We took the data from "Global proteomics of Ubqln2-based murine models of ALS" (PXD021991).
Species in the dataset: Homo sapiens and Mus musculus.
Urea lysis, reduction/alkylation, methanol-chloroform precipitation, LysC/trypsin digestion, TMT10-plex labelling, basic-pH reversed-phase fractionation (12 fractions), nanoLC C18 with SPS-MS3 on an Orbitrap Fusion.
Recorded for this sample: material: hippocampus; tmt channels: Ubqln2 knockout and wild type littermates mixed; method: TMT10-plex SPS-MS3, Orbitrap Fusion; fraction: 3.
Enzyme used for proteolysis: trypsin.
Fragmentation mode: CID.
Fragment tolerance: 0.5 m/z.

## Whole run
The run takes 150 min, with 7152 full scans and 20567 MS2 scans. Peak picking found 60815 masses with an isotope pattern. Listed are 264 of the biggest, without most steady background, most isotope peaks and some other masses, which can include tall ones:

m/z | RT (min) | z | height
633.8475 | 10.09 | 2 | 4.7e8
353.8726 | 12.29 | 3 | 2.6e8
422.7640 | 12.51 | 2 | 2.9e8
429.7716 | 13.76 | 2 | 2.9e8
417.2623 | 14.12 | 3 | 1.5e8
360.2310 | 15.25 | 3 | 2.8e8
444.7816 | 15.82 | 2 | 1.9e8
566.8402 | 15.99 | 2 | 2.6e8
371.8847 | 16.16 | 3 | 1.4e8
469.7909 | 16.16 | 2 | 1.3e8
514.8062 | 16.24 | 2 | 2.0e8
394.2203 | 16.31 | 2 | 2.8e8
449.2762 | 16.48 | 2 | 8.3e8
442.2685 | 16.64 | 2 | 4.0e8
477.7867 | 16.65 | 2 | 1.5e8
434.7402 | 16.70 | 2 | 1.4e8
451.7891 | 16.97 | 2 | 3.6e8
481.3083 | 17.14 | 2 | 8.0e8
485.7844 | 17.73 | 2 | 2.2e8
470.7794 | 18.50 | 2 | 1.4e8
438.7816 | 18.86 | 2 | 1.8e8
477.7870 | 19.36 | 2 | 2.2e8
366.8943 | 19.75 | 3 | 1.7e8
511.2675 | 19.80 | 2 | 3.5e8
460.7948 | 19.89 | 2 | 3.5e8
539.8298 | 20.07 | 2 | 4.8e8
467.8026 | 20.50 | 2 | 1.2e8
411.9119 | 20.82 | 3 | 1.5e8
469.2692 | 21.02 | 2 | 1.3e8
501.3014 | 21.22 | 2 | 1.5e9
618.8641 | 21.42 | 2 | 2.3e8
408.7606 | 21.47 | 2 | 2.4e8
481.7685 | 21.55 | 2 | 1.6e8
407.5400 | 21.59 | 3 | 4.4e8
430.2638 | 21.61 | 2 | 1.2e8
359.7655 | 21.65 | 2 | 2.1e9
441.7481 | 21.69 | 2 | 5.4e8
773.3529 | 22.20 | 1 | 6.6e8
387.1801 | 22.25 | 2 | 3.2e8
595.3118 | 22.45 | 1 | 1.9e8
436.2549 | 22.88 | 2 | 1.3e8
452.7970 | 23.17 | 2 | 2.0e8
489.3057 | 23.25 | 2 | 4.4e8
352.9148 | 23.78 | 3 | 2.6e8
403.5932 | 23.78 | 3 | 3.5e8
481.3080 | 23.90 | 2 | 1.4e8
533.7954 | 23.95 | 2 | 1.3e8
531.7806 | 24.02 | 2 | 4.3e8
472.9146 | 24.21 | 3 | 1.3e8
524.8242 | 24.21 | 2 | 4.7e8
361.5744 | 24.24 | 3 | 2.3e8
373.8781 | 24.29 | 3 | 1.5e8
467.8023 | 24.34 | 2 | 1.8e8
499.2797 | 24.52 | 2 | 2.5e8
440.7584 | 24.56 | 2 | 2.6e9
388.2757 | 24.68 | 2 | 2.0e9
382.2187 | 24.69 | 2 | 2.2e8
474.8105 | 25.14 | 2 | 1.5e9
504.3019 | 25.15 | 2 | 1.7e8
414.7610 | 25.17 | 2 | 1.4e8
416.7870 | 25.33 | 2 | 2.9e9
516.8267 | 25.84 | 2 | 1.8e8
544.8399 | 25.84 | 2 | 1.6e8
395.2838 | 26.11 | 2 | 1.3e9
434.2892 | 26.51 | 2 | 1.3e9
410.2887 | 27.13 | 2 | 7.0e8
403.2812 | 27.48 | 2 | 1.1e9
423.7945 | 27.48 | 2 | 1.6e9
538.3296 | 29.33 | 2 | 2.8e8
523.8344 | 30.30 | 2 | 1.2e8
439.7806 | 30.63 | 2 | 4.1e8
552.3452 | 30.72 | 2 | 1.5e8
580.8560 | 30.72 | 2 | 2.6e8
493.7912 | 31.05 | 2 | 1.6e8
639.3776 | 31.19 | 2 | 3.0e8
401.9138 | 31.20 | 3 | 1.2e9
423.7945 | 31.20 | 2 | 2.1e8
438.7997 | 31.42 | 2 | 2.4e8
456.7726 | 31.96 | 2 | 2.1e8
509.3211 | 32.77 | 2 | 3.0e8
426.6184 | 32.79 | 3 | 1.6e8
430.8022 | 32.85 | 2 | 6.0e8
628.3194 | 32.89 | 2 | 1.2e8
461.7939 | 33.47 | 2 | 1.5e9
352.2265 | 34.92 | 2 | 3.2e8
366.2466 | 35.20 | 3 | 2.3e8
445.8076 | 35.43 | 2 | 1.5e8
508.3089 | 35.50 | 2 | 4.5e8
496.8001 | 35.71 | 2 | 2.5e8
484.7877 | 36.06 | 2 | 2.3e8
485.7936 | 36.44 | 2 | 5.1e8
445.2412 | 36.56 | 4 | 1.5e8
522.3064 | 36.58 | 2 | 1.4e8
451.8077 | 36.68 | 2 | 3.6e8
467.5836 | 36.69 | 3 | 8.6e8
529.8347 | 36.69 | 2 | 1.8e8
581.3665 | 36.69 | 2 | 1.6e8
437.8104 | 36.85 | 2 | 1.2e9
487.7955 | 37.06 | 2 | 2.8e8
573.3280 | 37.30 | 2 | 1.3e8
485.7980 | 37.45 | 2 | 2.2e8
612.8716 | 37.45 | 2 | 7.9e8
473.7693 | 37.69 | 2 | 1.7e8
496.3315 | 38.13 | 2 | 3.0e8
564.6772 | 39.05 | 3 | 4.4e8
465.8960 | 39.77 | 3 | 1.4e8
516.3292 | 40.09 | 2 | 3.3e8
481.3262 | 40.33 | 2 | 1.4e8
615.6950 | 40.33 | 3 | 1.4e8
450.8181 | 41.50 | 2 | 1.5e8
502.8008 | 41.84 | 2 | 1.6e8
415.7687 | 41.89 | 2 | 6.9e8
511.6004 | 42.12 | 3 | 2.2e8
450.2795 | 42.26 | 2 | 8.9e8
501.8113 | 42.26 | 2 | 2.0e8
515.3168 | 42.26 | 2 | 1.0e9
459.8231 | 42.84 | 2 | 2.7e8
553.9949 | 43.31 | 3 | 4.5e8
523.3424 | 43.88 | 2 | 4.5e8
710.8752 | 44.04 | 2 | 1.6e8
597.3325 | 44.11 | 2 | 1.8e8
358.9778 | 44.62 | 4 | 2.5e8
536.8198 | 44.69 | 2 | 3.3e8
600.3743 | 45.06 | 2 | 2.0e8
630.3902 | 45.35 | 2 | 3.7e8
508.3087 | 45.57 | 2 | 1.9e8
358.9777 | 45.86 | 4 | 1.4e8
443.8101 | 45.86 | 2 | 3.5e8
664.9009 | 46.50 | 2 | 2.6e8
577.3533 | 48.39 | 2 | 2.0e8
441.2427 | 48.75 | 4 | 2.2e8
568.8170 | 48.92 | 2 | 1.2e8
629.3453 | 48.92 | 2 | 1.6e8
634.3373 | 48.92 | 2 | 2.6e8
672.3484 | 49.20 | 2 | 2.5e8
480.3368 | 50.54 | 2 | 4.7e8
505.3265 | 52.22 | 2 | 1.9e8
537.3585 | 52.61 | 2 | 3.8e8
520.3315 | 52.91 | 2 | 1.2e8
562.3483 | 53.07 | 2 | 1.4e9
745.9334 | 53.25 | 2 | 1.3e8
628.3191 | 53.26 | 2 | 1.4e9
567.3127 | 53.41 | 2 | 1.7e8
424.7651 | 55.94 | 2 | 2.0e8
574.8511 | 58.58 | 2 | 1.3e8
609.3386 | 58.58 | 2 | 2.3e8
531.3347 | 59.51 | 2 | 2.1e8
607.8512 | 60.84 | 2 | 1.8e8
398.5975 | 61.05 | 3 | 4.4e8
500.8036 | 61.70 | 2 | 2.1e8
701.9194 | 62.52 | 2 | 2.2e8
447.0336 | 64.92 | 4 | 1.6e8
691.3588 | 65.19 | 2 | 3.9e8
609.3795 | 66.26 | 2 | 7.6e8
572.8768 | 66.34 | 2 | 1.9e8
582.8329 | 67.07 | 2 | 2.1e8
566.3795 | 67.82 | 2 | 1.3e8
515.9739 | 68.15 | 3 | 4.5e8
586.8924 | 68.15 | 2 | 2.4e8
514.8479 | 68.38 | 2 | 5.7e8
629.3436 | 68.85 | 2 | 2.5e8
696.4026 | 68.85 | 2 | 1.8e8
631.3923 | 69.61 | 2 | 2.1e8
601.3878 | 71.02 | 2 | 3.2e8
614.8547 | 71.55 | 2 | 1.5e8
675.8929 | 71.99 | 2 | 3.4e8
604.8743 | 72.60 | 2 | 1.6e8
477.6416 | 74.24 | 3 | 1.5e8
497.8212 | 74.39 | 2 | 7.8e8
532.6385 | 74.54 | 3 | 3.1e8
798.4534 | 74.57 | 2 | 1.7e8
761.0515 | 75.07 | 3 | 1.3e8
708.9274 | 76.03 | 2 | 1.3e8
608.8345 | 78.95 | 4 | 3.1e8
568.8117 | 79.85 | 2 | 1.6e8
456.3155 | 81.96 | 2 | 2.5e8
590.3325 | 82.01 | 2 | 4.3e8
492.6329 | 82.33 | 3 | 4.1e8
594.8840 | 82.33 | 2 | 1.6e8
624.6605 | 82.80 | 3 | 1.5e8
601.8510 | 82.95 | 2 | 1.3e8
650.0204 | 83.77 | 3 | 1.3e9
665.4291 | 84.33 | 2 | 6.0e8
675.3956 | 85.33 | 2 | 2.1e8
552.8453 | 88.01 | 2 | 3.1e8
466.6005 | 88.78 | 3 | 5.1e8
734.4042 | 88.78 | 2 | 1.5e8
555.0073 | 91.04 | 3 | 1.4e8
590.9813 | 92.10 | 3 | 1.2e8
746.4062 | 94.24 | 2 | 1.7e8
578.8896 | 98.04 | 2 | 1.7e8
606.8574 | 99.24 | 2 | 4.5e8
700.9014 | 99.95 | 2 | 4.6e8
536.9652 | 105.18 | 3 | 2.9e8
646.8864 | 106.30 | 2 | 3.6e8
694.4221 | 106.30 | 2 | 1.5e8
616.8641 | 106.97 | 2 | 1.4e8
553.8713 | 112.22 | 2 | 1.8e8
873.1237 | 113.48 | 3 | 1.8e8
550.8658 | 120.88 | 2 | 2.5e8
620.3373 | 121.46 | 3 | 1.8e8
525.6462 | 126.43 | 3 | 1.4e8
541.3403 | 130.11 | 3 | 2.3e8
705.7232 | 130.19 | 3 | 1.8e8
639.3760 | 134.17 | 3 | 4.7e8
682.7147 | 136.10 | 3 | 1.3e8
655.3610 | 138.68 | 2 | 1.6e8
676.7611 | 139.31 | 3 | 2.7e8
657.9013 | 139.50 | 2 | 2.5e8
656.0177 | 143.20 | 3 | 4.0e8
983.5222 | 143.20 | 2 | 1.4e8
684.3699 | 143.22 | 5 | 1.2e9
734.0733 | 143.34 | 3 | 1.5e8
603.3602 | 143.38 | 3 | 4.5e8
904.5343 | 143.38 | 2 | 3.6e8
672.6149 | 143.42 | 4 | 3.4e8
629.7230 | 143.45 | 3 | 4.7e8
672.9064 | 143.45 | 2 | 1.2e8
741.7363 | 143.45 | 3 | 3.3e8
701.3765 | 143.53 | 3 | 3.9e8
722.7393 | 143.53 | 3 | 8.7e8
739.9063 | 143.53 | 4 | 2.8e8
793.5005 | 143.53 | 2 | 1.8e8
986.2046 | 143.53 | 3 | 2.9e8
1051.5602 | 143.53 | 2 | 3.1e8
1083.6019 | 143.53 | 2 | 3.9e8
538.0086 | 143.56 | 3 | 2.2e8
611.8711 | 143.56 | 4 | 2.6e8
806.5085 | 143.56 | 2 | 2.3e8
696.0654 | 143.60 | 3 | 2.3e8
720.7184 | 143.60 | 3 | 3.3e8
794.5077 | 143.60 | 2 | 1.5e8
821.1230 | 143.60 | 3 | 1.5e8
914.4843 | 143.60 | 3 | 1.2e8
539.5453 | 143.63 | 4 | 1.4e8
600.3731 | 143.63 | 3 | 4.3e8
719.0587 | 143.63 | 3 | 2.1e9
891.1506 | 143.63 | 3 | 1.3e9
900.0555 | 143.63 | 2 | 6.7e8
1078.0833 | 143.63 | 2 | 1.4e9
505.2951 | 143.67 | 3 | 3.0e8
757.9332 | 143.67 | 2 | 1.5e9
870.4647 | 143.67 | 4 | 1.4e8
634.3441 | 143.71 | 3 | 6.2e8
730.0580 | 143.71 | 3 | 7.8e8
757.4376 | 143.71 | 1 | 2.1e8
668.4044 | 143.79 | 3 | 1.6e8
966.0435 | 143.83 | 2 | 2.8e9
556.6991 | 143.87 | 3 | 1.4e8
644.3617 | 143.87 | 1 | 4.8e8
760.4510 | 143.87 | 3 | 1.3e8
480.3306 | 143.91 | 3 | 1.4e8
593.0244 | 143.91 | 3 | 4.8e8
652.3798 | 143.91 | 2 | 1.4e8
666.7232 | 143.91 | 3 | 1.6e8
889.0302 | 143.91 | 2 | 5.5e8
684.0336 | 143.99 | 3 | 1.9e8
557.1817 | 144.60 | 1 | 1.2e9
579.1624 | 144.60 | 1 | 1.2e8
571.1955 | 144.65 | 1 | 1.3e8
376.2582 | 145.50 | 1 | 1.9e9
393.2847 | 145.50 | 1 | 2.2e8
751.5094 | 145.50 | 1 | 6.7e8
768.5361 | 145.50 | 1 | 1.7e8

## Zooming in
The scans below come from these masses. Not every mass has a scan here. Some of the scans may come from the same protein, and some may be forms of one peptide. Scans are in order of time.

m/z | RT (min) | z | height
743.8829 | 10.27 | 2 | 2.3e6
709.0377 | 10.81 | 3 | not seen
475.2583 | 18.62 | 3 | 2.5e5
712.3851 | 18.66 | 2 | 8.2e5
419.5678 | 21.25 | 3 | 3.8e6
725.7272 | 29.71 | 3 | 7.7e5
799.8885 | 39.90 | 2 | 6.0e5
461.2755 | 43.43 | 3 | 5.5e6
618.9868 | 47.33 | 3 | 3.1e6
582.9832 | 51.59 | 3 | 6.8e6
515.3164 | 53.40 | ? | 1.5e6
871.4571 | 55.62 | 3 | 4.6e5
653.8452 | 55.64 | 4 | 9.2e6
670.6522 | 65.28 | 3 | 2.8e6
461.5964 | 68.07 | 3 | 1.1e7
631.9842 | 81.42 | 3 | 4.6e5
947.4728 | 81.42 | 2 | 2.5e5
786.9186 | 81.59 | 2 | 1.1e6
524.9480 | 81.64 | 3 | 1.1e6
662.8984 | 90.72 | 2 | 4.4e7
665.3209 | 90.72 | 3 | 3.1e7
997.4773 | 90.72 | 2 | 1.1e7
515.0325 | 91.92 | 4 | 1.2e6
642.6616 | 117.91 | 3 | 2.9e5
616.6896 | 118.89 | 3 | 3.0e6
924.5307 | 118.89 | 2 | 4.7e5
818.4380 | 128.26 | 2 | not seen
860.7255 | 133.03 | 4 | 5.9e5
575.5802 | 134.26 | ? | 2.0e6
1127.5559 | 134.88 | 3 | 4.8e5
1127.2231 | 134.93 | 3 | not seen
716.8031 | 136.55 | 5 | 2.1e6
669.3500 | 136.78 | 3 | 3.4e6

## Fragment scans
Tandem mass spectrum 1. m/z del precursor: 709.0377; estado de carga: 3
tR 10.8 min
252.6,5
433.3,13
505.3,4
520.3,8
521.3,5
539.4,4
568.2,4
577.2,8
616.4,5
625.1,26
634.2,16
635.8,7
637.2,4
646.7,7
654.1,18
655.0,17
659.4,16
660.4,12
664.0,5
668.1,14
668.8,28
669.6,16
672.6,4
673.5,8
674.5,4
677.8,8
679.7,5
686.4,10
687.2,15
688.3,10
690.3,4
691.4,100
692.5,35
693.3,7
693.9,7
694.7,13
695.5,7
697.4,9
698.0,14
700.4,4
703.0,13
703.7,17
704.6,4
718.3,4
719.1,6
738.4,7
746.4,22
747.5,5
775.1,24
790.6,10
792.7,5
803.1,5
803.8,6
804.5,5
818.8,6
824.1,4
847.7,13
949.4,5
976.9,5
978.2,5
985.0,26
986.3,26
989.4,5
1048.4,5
Likeliest peptide: [+229.1629]-RTNSTGGSSGNSVGGGSGK[+229.1629] [firm]
From: ELKS/Rab6-interacting/CAST family member 1 (Erc1, Q99MI1)
Matched peaks: 433.3 y2; 520.3 y3; 577.2 y4; 634.2 y5; 691.4 y6; 790.6 y7; 1048.4 y10; 539.4 b9++; 625.1 b11++; 746.4 b14++; 775.1 b15++; 659.4 b12-H2O++; 668.8 y14++ or b12++; 692.5 y6 isotope

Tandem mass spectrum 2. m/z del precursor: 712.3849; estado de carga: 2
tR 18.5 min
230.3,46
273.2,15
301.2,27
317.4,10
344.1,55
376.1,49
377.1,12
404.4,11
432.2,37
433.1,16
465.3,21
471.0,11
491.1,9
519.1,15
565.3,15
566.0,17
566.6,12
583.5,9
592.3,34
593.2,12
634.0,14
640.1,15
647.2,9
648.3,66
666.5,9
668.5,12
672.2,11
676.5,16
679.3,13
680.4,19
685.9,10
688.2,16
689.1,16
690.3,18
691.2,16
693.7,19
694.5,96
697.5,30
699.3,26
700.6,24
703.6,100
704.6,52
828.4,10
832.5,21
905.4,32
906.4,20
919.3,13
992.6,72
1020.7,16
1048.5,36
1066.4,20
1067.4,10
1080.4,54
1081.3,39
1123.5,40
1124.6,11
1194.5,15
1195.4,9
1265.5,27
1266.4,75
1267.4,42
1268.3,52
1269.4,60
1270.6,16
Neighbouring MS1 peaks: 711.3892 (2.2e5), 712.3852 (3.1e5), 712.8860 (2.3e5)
Likeliest peptide: [+229.1629]-AMSGQQSEK[+229.1629] [firm]
From: RIKEN cDNA 2900026A02 gene (2900026A02Rik, A0A1B0GR85)
Matched peaks: 376.1 y1; 592.3 y3; 905.4 y6; 992.6 y7; 1123.5 y8; 301.2 b1; 432.2 b2; 519.1 b3; 832.5 b6; 919.3 b7; 1048.5 b8; 273.2 a1; 404.4 a2; 491.1 a3; 703.6 p-H2O++; 377.1 y1 isotope; 593.2 y3 isotope; 906.4 y6 isotope; 1124.6 y8 isotope

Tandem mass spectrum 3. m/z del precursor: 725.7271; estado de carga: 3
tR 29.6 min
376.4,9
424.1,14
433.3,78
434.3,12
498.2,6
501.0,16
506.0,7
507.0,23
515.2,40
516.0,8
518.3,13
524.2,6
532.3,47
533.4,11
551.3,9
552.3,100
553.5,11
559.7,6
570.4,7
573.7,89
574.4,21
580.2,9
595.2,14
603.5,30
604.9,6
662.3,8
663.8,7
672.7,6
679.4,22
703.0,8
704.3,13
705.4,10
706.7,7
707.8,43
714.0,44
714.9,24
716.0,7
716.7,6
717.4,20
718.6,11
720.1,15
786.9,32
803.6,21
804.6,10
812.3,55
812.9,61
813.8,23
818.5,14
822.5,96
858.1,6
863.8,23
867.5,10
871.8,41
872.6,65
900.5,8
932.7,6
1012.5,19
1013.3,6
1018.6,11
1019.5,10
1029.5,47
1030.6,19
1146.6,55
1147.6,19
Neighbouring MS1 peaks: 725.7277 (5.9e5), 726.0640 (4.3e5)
Likeliest peptide: [+229.1629]-GHQPPGSQQPNTNAVGK[+229.1629] [firm]
From: ubiquitinyl hydrolase 1 (Usp31, E9Q6Y8)
Matched peaks: 376.4 y1; 433.3 y2; 532.3 y3; 603.5 y4; 717.4 y5; 818.5 y6; 932.7 y7; 1029.5 y8; 515.2 y8++; 812.9 y14++; 424.1 b2; 552.3 b3; 1018.6 b8; 1146.6 b9; 573.7 b9++; 679.4 b11++; 786.9 b13++; 822.5 b14++; 871.8 b15++; 900.5 b16++; 570.4 y9-H2O++; 867.5 y15-H2O++; 803.6 b6 or y14-H2O++; 720.1 p-H2O+++; 434.3 y2 isotope; 533.4 y3 isotope; 1030.6 y8 isotope; 1147.6 b9 isotope

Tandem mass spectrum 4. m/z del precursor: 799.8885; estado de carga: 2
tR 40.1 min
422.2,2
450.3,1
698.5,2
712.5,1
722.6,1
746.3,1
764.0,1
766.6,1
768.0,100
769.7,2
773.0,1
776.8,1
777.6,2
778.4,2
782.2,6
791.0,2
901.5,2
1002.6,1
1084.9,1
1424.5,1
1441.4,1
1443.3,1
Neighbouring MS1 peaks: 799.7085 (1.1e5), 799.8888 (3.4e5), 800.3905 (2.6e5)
Likeliest peptide: [+229.1629]-GYM[+15.9949]TPTSPAGSER [good]
From: Protein bassoon (Bsn, O88737)
Matched peaks: 450.3 b2; 698.5 b4; 777.6 b5-H2O; 778.4 b5-NH3; 422.2 a2; 791.0 p-H2O++

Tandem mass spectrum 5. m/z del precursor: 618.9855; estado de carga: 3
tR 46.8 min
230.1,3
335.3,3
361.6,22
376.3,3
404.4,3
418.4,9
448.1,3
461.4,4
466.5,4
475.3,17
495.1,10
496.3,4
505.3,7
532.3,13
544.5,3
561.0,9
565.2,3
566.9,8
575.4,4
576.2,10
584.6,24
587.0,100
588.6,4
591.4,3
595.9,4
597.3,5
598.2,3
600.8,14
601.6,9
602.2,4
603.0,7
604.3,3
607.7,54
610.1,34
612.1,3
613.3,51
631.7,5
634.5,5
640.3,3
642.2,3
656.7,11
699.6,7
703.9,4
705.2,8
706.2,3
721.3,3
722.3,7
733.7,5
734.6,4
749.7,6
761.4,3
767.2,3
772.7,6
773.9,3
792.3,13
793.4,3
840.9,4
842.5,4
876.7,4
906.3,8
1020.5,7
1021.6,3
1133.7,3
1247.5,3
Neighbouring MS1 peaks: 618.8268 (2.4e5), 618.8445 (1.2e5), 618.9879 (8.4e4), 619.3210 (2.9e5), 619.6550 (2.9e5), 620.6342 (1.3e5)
Likeliest peptide: [+229.1629]-QHLNLNNSEQLC[+57.0215]R [firm]
From: Phosphatidylserine lipase ABHD16A (Abhd16a, Q9Z1Q2)
Matched peaks: 448.1 y3; 576.2 y4; 705.2 y5; 792.3 y6; 906.3 y7; 1020.5 y8; 1247.5 y10; 495.1 b2; 722.3 b4; 361.6 b4++; 418.4 b5++; 475.3 b6++; 532.3 b7++; 640.3 b9++; 840.9 b12++; 591.4 b3-NH3; 566.9 b8-H2O++ or y9++; 613.3 p-H2O+++; 706.2 y5 isotope; 793.4 y6 isotope; 1021.6 y8 isotope

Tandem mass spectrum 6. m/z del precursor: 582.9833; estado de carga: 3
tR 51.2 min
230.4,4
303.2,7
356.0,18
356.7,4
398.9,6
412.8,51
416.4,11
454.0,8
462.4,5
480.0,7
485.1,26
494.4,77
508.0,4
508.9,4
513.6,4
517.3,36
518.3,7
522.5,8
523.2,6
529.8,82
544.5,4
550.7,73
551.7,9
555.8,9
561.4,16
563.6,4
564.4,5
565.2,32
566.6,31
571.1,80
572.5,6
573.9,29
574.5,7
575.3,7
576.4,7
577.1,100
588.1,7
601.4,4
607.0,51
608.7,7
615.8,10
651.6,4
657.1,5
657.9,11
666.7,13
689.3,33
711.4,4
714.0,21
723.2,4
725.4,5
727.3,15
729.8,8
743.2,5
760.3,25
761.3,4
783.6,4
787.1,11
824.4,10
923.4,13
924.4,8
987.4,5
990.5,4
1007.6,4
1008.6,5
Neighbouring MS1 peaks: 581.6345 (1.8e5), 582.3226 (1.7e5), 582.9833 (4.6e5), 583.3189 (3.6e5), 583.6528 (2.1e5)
Likeliest peptide: [+229.1629]-HSQELYATATLQR [firm]
From: Catenin delta-2 (Ctnnd2, O35927)
Matched peaks: 303.2 y2; 416.4 y3; 517.3 y4; 689.3 y6; 760.3 y7; 923.4 y8; 462.4 y8++; 711.4 b4; 356.0 b4++; 824.4 b5; 412.8 b5++; 987.4 b6; 494.4 b6++; 529.8 b7++; 615.8 b9++; 666.7 b10++; 787.1 b12++; 565.2 b3-NH3; 607.0 b9-H2O++; 714.0 b11-H2O++; 577.1 p-H2O+++; 518.3 y4 isotope; 761.3 y7 isotope; 924.4 y8 isotope

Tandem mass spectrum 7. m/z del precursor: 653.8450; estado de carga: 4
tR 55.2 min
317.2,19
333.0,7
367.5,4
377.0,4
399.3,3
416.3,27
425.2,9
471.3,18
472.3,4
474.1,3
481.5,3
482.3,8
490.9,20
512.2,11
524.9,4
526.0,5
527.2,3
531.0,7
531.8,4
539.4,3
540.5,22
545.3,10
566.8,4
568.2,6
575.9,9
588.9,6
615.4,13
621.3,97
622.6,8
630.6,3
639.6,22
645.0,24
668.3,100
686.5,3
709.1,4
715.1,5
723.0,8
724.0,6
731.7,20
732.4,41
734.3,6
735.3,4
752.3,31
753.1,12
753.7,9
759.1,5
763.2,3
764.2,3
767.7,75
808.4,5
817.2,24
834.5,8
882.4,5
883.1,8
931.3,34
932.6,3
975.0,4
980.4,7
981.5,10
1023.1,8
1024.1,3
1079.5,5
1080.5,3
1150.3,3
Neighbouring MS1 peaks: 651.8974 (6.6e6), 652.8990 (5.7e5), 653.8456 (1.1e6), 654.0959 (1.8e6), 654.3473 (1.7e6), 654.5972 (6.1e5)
Likeliest peptide: [+229.1629]-SPGPPSPMVAQGTQTPHRPSTPR [firm]
From: Protein bassoon (Bsn, O88737)
Matched peaks: 731.7 y13++; 767.7 y14++; 512.2 y14+++; 817.2 y15++; 545.3 y15+++; 931.3 y17++; 621.3 y17+++; 1023.1 y19++; 317.2 b1; 471.3 b3; 568.2 b4; 752.3 b6; 980.4 b8; 490.9 b8++; 1079.5 b9; 575.9 b10++; 639.6 y11++ or b11++; 668.3 b12++ or y12++; 472.3 b3 isotope; 753.1 b6 isotope; 1080.5 b9 isotope

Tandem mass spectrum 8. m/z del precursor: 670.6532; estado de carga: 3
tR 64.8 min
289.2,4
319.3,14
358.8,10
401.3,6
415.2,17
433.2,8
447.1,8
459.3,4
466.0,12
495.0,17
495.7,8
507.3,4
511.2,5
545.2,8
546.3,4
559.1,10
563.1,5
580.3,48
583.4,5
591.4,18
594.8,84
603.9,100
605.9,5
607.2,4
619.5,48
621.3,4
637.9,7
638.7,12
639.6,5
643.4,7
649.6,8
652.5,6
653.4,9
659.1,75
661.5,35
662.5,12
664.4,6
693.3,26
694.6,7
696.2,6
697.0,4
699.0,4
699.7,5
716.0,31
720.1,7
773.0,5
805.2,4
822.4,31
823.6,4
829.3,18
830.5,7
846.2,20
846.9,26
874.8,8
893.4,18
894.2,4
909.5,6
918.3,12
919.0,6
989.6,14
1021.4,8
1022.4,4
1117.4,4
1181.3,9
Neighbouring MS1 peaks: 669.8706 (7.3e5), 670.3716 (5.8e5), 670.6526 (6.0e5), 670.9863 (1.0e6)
Likeliest peptide: [+229.1629]-ASAC[+57.0215]PLC[+57.0215]QAELNM[+15.9949]GSR [firm]
From: Protein bassoon (Bsn, O88737)
Matched peaks: 319.3 y3; 466.0 y4; 580.3 y5; 693.3 y6; 822.4 y7; 893.4 y8; 447.1 y8++; 1021.4 y9; 511.2 y9++; 1181.3 y10; 591.4 y10++; 459.3 b3; 619.5 b4; 358.8 b5++; 829.3 b6; 415.2 b6++; 989.6 b7; 1117.4 b8; 594.8 b9++; 659.1 b10++; 716.0 b11++; 773.0 b12++; 874.8 b14++; 918.3 b15++; 909.5 b15-H2O++; 846.2 b13++ or y15-H2O++; 823.6 y7 isotope; 830.5 b6 isotope; 894.2 y8 isotope; 1022.4 y9 isotope

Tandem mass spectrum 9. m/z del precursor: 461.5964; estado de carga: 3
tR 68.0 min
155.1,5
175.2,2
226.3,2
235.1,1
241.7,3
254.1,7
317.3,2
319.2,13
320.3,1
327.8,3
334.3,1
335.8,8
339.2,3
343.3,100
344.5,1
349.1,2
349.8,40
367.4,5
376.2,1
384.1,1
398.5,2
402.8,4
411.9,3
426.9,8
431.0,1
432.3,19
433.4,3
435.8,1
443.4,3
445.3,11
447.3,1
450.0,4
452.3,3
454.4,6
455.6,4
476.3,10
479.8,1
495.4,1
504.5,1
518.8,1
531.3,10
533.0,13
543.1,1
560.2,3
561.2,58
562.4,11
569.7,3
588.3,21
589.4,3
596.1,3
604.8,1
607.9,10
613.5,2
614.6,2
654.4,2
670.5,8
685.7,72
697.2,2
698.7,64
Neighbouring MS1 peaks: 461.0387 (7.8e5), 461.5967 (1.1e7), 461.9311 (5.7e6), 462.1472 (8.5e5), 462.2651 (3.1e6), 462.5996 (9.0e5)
Likeliest peptide: [+229.1629]-SPFHPGVLGSR [firm]
From: RIKEN cDNA 2900026A02 gene (2900026A02Rik, A0A1B0GR85)
Matched peaks: 319.2 y3; 432.3 y4; 531.3 y5; 588.3 y6; 343.3 y7++; 411.9 y8++; 317.3 b1; 349.8 b4++; 398.5 b5++; 426.9 b6++; 533.0 b8++; 476.3 b7++ or y9-H2O++; 561.2 b3 or b9++; 433.4 y4 isotope; 589.4 y6 isotope

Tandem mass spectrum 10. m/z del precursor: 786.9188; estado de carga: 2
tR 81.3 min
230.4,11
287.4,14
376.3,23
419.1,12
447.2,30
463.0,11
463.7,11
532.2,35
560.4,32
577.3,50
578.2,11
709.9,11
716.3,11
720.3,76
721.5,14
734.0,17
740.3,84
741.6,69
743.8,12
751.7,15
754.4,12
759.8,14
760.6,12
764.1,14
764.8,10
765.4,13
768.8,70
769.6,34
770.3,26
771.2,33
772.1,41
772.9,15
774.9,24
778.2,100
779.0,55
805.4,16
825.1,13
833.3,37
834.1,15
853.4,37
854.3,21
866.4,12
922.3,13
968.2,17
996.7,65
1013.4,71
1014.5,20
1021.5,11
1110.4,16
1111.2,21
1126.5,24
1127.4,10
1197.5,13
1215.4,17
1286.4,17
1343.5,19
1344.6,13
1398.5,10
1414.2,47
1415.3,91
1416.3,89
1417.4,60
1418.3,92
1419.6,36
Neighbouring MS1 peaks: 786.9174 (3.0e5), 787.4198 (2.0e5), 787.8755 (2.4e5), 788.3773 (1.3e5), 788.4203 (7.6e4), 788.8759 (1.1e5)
Likeliest peptide: [+229.1629]-GC[+57.0215]LC[+57.0215]LYNSK[+229.1629] [firm]
From: Rho GTPase-activating protein 35 (Arhgap35, Q91YM2)
Matched peaks: 376.3 y1; 577.3 y3; 740.3 y4; 853.4 y5; 1013.4 y6; 1126.5 y7; 447.2 b2; 560.4 b3; 720.3 b4; 833.3 b5; 1110.4 b7; 1197.5 b8; 419.1 a2; 532.2 a3; 805.4 a5; 778.2 p-H2O++; 578.2 y3 isotope; 721.5 b4 isotope; 854.3 y5 isotope; 1014.5 y6 isotope; 1127.4 y7 isotope

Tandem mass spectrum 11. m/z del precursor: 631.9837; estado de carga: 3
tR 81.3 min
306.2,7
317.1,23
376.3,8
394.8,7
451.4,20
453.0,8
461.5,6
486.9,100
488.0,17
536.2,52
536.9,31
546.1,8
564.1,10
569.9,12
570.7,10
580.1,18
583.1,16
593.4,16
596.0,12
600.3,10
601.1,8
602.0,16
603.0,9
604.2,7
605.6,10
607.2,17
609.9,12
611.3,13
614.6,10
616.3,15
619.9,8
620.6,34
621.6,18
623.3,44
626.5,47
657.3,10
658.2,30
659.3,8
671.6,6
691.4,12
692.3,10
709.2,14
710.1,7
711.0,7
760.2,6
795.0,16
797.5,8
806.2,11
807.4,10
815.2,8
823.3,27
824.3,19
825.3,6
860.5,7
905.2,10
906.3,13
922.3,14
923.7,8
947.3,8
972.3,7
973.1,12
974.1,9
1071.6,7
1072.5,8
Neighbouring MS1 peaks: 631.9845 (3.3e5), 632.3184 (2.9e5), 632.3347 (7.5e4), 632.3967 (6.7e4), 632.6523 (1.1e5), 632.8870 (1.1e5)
Likeliest peptide: [+229.1629]-SSVTSPLAVNENC[+57.0215]MR [firm]
From: ubiquitinyl hydrolase 1 (Usp31, E9Q6Y8)
Matched peaks: 306.2 y2; 580.1 y4; 709.2 y5; 823.3 y6; 922.3 y7; 461.5 y7++; 317.1 b1; 691.4 b5; 451.4 b7++; 972.3 b8; 486.9 b8++; 1071.6 b9; 536.2 b9++; 795.0 b13++; 860.5 b14++; 806.2 y6-NH3; 593.4 b10++ or y10-H2O++; 710.1 y5 isotope

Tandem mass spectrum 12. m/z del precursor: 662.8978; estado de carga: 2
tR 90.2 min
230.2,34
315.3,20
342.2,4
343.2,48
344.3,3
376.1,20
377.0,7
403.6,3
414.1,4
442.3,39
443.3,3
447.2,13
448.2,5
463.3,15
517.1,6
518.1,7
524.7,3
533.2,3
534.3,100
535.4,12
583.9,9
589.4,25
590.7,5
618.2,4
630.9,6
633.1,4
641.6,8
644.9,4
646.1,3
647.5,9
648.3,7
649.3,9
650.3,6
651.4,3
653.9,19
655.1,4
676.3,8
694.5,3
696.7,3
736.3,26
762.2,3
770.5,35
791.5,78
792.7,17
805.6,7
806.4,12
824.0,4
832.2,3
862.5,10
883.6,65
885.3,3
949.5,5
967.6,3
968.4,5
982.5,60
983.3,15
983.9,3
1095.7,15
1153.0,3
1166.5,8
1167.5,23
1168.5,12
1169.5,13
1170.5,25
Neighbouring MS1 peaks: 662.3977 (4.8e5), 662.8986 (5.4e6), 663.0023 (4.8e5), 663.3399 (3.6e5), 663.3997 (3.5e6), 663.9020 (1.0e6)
Likeliest peptide: [+229.1629]-IVFSDASK[+229.1629] [firm]
From: Protein bassoon (Bsn, O88737)
Matched peaks: 376.1 y1; 463.3 y2; 534.3 y3; 649.3 y4; 736.3 y5; 883.6 y6; 982.5 y7; 343.2 b1; 442.3 b2; 589.4 b3; 676.3 b4; 791.5 b5; 862.5 b6; 949.5 b7; 315.3 a1; 653.9 p-H2O++; 443.3 b2 isotope; 535.4 y3 isotope; 983.3 y7 isotope

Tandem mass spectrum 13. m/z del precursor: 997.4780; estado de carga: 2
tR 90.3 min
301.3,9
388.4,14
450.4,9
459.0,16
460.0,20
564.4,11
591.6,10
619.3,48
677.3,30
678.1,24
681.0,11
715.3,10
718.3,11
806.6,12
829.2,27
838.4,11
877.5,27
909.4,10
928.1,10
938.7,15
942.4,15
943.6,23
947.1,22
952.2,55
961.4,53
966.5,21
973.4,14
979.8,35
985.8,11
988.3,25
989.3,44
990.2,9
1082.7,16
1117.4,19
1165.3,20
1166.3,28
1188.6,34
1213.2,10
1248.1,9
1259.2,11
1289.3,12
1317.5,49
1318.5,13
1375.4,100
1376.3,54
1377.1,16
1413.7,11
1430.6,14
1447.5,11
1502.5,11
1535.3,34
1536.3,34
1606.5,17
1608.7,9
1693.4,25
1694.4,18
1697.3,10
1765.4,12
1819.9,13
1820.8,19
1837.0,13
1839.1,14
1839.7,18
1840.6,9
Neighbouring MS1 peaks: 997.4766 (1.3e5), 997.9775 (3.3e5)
Compared with scan 8, this peptide measures about 16.00 Da lighter. Shared peaks include that scan's b3, b4, b6, b7 and b8. Shifted by that mass: that scan's y5 to 564.4, y6 to 677.3, y8 to 877.5, y10 to 1165.3.
Likeliest peptide: [+229.1629]-ASAC[+57.0215]PLC[+57.0215]QAELNMGSR [firm]
From: Protein bassoon (Bsn, O88737)
Matched peaks: 564.4 y5; 677.3 y6; 877.5 y8; 1165.3 y10; 1375.4 y12; 1535.3 y13; 1606.5 y14; 1693.4 y15; 459.0 b3; 619.3 b4; 829.2 b6; 989.3 b7; 1117.4 b8; 1188.6 b9; 1317.5 b10; 1430.6 b11; 1819.9 b15; 961.4 a7; 990.2 b7 isotope; 1318.5 b10 isotope; 1376.3 y12 isotope; 1536.3 y13 isotope; 1694.4 y15 isotope

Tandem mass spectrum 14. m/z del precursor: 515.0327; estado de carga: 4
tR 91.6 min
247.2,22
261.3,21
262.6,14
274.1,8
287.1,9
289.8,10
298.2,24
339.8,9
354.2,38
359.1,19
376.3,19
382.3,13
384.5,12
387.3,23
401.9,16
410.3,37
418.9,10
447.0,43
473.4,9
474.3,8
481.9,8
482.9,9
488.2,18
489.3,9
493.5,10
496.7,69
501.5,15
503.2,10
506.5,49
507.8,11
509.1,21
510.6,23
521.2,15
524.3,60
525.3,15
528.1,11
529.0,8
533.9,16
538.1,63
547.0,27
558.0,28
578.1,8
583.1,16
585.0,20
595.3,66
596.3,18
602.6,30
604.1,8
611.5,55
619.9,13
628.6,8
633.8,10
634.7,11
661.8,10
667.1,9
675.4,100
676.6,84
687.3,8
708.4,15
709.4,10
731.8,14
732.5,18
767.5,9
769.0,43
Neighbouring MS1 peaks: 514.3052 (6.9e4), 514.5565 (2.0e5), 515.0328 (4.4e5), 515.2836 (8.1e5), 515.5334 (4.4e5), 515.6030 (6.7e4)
Likeliest peptide: [+229.1629]-GPHGQGEVTEQLAHLVR [firm]
From: ubiquitinyl hydrolase 1 (Usp31, E9Q6Y8)
Matched peaks: 274.1 y2; 387.3 y3; 524.3 y4; 595.3 y5; 708.4 y6; 533.9 y9++; 769.0 y14++; 287.1 b1; 521.2 b3; 261.3 b3++; 289.8 b4++; 447.0 b7++; 496.7 b8++; 547.0 b9++; 611.5 b10++; 675.4 b11++; 767.5 b13++; 628.6 b16+++; 525.3 y4 isotope; 596.3 y5 isotope

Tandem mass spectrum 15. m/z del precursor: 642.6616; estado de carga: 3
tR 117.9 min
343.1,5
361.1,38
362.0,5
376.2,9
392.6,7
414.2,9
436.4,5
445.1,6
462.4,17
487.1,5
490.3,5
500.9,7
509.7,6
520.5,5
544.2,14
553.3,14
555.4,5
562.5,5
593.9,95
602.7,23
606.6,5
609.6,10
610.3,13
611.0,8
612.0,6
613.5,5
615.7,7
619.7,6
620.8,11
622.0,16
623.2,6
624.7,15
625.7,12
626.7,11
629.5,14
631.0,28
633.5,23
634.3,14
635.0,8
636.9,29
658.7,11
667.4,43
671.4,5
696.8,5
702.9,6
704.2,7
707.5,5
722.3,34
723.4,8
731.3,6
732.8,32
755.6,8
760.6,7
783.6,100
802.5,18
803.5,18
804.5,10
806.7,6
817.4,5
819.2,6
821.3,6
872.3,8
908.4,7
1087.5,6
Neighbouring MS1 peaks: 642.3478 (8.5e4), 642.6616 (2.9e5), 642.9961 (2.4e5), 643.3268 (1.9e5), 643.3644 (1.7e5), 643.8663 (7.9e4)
Likeliest peptide: [+229.1629]-TSLASLSESVEMTGER [firm]
From: ubiquitinyl hydrolase 1 (Usp31, E9Q6Y8)
Matched peaks: 361.1 y3; 462.4 y4; 722.3 y6; 821.3 y7; 908.4 y8; 802.5 b6; 553.3 b9++; 667.4 b11++; 732.8 b12++; 783.6 b13++; 704.2 y6-H2O; 610.3 y11-H2O++; 671.4 b5-H2O; 593.9 b10-H2O++; 636.9 p-H2O+++; 362.0 y3 isotope; 723.4 y6 isotope

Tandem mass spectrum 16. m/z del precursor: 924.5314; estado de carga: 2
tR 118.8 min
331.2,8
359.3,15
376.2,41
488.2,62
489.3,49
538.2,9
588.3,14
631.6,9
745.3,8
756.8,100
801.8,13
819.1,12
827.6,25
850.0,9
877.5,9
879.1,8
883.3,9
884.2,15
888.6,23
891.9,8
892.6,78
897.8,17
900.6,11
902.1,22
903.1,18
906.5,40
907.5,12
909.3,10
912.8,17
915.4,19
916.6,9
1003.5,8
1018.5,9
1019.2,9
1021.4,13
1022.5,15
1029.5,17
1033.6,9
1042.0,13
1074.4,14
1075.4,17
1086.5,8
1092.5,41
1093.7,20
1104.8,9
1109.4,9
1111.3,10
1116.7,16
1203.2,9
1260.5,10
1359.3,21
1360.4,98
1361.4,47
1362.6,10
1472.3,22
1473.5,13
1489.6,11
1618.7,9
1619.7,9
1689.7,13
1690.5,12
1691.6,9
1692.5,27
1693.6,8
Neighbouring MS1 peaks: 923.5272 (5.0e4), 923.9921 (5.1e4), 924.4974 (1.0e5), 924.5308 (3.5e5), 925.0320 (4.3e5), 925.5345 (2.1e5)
Likeliest peptide: [+229.1629]-EEPFSTTAPAVIK[+229.1629] [firm]
From: Protein bassoon (Bsn, O88737)
Matched peaks: 376.2 y1; 588.3 y3; 827.6 y6; 1029.5 y8; 1116.7 y9; 1360.4 y11; 1489.6 y12; 745.3 y12++; 359.3 b1; 488.2 b2; 819.1 b5; 1021.4 b7; 1092.5 b8; 1260.5 b10; 1003.5 b7-H2O; 1074.4 b8-H2O; 331.2 a1; 915.4 p-H2O++; 1361.4 y11 isotope

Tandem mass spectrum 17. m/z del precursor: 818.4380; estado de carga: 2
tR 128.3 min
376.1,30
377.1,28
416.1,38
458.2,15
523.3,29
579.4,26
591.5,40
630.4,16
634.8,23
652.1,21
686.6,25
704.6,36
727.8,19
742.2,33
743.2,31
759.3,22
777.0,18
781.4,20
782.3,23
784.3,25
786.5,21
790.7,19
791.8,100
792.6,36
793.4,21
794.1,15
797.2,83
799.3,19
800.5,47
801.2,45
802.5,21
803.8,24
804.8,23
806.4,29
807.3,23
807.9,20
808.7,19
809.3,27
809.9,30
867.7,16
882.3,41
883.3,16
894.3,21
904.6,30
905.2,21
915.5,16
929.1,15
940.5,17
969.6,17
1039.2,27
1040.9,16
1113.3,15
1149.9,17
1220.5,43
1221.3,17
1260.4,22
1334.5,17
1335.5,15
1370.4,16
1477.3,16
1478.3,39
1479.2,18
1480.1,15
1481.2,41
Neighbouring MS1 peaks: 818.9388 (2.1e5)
Likeliest peptide: [+229.1629]-ADYYLEEFK[+229.1629] [firm]
From: Protein-L-isoaspartate O-methyltransferase domain-containing protein 2 (Pcmtd2, Q8BHD8)
Matched peaks: 376.1 y1; 523.3 y2; 652.1 y3; 781.4 y4; 894.3 y5; 1220.5 y7; 1335.5 y8; 416.1 b2; 742.2 b4; 1113.3 b7; 1260.4 b8; 809.3 p-H2O++; 1221.3 y7 isotope

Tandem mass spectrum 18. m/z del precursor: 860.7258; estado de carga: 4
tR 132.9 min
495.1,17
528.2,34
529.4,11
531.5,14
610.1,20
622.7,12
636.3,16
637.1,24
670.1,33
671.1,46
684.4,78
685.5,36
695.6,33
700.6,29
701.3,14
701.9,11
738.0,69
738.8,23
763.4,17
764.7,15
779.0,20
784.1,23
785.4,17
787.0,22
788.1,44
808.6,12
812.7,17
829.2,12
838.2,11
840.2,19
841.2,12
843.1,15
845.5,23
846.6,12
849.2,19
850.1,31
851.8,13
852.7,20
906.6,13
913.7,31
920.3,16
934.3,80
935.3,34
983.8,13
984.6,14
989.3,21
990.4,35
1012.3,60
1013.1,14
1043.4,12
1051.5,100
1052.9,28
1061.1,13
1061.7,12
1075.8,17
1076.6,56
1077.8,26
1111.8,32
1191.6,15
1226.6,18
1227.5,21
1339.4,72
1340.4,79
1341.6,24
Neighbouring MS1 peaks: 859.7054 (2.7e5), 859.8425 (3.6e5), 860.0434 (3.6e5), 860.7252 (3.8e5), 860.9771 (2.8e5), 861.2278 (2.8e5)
Likeliest peptide: [+229.1629]-DILITQM[+15.9949]GTAQGVGLK[+229.1629]PGPVPEPGAEPHR [good]
From: Protein bassoon (Bsn, O88737)
Matched peaks: 763.4 y7; 989.3 y9; 849.2 y14++; 934.3 y16++; 983.8 y17++; 1012.3 y18++; 1111.8 y20++; 684.4 b4; 785.4 b5; 1051.5 b16++; 1226.6 b20++; 1043.4 b7-NH3; 1339.4 b22++ or y13; 685.5 b4 isotope

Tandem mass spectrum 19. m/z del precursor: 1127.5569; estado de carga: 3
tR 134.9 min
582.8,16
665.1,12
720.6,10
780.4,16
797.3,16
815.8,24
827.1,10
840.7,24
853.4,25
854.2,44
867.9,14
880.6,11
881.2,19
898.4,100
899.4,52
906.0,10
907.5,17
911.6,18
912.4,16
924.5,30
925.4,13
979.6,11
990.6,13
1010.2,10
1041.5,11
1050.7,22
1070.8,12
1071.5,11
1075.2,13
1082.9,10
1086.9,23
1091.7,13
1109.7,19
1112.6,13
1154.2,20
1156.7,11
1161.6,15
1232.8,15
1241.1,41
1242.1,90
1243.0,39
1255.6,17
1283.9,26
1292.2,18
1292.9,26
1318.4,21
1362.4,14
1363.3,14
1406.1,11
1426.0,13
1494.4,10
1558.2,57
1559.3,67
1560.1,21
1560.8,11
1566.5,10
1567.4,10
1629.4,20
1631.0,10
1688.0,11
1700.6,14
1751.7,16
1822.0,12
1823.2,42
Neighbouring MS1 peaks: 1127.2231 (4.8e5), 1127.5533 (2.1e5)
Likeliest peptide: [+229.1629]-QN[+0.9840]GGPLTPGTSPTQLAAPVSFSTSTSSDSSGGR as its M+1 isotope [tentative]
From: Protein bassoon (Bsn, O88737), if the peptide is right
Matched peaks: 665.1 y7; 853.4 y9; 1041.5 y11; 1362.4 y14; 815.8 y17++; 1700.6 y18; 907.5 y19++; 1070.8 y22++; 1242.1 y26++; 1292.2 y27++; 1426.0 y30++; 797.3 b6; 898.4 b7; 1566.5 b14; 1822.0 b17; 911.6 b17++; 899.4 b7 isotope; 1363.3 y14 isotope; 1567.4 b14 isotope

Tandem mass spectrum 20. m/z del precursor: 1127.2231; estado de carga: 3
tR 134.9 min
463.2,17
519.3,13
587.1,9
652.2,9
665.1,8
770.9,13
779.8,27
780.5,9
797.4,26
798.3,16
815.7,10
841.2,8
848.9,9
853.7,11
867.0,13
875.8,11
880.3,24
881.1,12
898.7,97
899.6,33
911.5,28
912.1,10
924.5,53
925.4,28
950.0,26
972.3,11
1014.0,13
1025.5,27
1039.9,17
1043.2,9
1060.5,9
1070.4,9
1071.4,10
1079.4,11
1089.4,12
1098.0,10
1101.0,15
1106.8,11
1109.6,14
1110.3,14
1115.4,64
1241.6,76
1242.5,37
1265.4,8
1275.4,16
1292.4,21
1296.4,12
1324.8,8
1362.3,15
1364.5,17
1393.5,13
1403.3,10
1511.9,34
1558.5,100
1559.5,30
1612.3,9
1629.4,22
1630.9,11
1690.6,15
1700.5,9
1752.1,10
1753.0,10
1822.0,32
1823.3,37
Likeliest peptide: [+229.1629]-QN[+0.9840]GGPLTPGTSPTQLAAPVSFSTSTSSDSSGGR [fair]
From: Protein bassoon (Bsn, O88737), if the peptide is right
Matched peaks: 463.2 y5; 665.1 y7; 1275.4 y13; 1558.5 y16; 779.8 y16++; 815.7 y17++; 1070.4 y22++; 1241.6 y26++; 1292.4 y27++; 1511.9 y32++; 587.1 b4; 797.4 b6; 875.8 b16++; 1822.0 b17; 911.5 b17++; 867.0 b16-H2O++; 898.7 b7 or y19-H2O++; 798.3 b6 isotope; 1559.5 y16 isotope

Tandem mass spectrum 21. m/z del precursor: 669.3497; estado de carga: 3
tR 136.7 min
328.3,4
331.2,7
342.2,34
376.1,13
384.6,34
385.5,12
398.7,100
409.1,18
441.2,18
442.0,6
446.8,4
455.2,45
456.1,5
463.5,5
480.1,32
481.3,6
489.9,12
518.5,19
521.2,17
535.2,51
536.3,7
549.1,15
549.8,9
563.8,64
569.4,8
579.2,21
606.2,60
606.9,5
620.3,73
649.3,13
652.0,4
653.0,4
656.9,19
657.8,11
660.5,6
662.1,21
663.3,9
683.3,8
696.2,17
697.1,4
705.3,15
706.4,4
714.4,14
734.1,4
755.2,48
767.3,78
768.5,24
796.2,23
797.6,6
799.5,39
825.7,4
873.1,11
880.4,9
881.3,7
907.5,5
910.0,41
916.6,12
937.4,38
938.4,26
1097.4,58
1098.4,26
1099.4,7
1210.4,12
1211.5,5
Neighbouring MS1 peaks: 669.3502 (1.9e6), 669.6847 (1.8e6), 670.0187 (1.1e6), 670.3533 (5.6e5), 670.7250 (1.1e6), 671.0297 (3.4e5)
Likeliest peptide: [+229.1629]-SHDNIIC[+57.0215]GITSVAFSR [firm]
From: Guanine nucleotide-binding protein G(I)/G(S)/G(T) subunit beta-2 (Gnb2, P62880)
Matched peaks: 409.1 y3; 480.1 y4; 579.2 y5; 767.3 y7; 880.4 y8; 441.2 y8++; 937.4 y9; 1097.4 y10; 549.1 y10++; 1210.4 y11; 606.2 y11++; 683.3 b4; 342.2 b4++; 796.2 b5; 398.7 b5++; 455.2 b6++; 535.2 b7++; 563.8 b8++; 620.3 b9++; 714.4 b11++; 799.5 b13++; 873.1 b14++; 916.6 b15++; 649.3 y6-NH3; 705.3 b11-H2O++; 907.5 b15-H2O++; 768.5 y7 isotope; 938.4 y9 isotope; 1098.4 y10 isotope; 1211.5 y11 isotope

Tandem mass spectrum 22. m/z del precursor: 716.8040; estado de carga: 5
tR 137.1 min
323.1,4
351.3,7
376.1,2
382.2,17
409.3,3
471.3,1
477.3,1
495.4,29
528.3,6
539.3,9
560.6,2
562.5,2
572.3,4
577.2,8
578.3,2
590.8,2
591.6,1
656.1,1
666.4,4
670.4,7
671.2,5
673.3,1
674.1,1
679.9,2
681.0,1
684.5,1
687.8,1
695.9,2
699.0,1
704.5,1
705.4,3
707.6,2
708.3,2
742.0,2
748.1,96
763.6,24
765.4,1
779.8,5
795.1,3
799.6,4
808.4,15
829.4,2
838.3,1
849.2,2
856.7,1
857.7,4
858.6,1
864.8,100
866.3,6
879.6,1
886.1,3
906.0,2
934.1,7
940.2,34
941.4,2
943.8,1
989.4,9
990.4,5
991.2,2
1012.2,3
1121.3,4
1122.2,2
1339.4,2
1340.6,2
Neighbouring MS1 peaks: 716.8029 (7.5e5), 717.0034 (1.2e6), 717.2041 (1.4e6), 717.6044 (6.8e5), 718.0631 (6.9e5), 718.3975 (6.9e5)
Relative to scan 18, the neutral mass is about 140.11 Da heavier. Recurring here: that scan's y7, y9 and y18++. Moved by the same mass, divided by the ion's charge: scan 18's b16++ to 1121.3 (b17++ here).
Likeliest peptide: [+229.1629]-RDILITQMGTAQGVGLK[+229.1629]PGPVPEPGAEPHR [good]
From: Protein bassoon (Bsn, O88737)
Matched peaks: 409.3 y3; 666.4 y6; 763.6 y7; 382.2 y7++; 989.4 y9; 495.4 y9++; 670.4 y13++; 1012.2 y18++; 808.4 b13++; 857.7 b14++; 886.1 b15++; 1121.3 b17++; 748.1 b17+++; 864.8 b21+++; 940.2 b23+++; 990.4 y9 isotope

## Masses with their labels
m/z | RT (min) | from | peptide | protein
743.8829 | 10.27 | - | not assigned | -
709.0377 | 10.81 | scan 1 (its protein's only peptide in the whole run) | [+229.1629]-RTNSTGGSSGNSVGGGSGK[+229.1629] | Erc1 (rests on one peptide)
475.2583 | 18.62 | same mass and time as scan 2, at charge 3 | [+229.1629]-AMSGQQSEK[+229.1629] | RIKEN cDNA 2900026A02 gene (A0A1B0GR85)
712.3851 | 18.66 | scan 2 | [+229.1629]-AMSGQQSEK[+229.1629] | RIKEN cDNA 2900026A02 gene (A0A1B0GR85)
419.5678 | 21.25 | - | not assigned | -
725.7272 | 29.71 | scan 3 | [+229.1629]-GHQPPGSQQPNTNAVGK[+229.1629] | Usp31
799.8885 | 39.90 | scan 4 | [+229.1629]-GYM[+15.9949]TPTSPAGSER | Bsn
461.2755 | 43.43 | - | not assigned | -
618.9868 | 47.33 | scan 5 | [+229.1629]-QHLNLNNSEQLC[+57.0215]R | Abhd16a
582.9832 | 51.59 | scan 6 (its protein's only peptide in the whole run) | [+229.1629]-HSQELYATATLQR | Ctnnd2 (rests on one peptide)
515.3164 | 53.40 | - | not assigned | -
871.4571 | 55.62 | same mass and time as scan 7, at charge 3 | [+229.1629]-SPGPPSPMVAQGTQTPHRPSTPR | Bsn
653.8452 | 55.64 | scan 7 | [+229.1629]-SPGPPSPMVAQGTQTPHRPSTPR | Bsn
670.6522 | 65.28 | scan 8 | [+229.1629]-ASAC[+57.0215]PLC[+57.0215]QAELNM[+15.9949]GSR | Bsn
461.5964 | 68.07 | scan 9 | [+229.1629]-SPFHPGVLGSR | RIKEN cDNA 2900026A02 gene (A0A1B0GR85)
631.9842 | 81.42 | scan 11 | [+229.1629]-SSVTSPLAVNENC[+57.0215]MR | Usp31
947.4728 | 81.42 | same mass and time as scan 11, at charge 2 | [+229.1629]-SSVTSPLAVNENC[+57.0215]MR | Usp31
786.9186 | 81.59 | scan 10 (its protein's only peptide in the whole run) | [+229.1629]-GC[+57.0215]LC[+57.0215]LYNSK[+229.1629] | Arhgap35 (rests on one peptide)
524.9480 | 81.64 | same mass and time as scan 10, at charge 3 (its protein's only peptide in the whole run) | [+229.1629]-GC[+57.0215]LC[+57.0215]LYNSK[+229.1629] | Arhgap35 (rests on one peptide)
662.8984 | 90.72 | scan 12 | [+229.1629]-IVFSDASK[+229.1629] | Bsn
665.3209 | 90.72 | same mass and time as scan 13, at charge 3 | [+229.1629]-ASAC[+57.0215]PLC[+57.0215]QAELNMGSR | Bsn
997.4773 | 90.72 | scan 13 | [+229.1629]-ASAC[+57.0215]PLC[+57.0215]QAELNMGSR | Bsn
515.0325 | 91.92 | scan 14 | [+229.1629]-GPHGQGEVTEQLAHLVR | Usp31
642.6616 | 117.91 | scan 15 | [+229.1629]-TSLASLSESVEMTGER | Usp31
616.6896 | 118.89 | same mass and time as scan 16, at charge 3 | [+229.1629]-EEPFSTTAPAVIK[+229.1629] | Bsn
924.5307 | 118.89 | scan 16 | [+229.1629]-EEPFSTTAPAVIK[+229.1629] | Bsn
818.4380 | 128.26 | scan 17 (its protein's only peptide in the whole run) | [+229.1629]-ADYYLEEFK[+229.1629] | Pcmtd2 (rests on one peptide)
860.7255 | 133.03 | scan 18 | [+229.1629]-DILITQM[+15.9949]GTAQGVGLK[+229.1629]PGPVPEPGAEPHR | Bsn
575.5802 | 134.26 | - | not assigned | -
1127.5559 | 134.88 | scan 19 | [+229.1629]-QN[+0.9840]GGPLTPGTSPTQLAAPVSFSTSTSSDSSGGR as its M+1 isotope (uncertain) | Bsn, if the peptide is right
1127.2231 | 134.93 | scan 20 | [+229.1629]-QN[+0.9840]GGPLTPGTSPTQLAAPVSFSTSTSSDSSGGR (uncertain) | Bsn, if the peptide is right
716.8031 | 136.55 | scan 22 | [+229.1629]-RDILITQMGTAQGVGLK[+229.1629]PGPVPEPGAEPHR | Bsn
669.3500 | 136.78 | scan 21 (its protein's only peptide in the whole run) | [+229.1629]-SHDNIIC[+57.0215]GITSVAFSR | Gnb2 (rests on one peptide)

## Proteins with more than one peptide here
- Scans 2 and 9: 2 peptides of RIKEN cDNA 2900026A02 gene (2900026A02Rik, A0A1B0GR85). These scans cover residues 389-397 and 1721-1731 of its 1767 residues.
- Scans 3, 11, 14 and 15: 4 peptides of ubiquitinyl hydrolase 1 (Usp31, E9Q6Y8). These scans cover residues 174-190, 803-818, 843-857 and 1268-1284 of its 1344 residues.
- Scans 4, 7, 8, 12, 13, 16, 18 and 22: 7 peptides of Protein bassoon (Bsn, O88737). These scans cover residues 384-391, 461-476, 1401-1413, 1525-1547, 1819-1848 and 2312-2324 of its 3942 residues. Scans 19 and 20 may belong here too.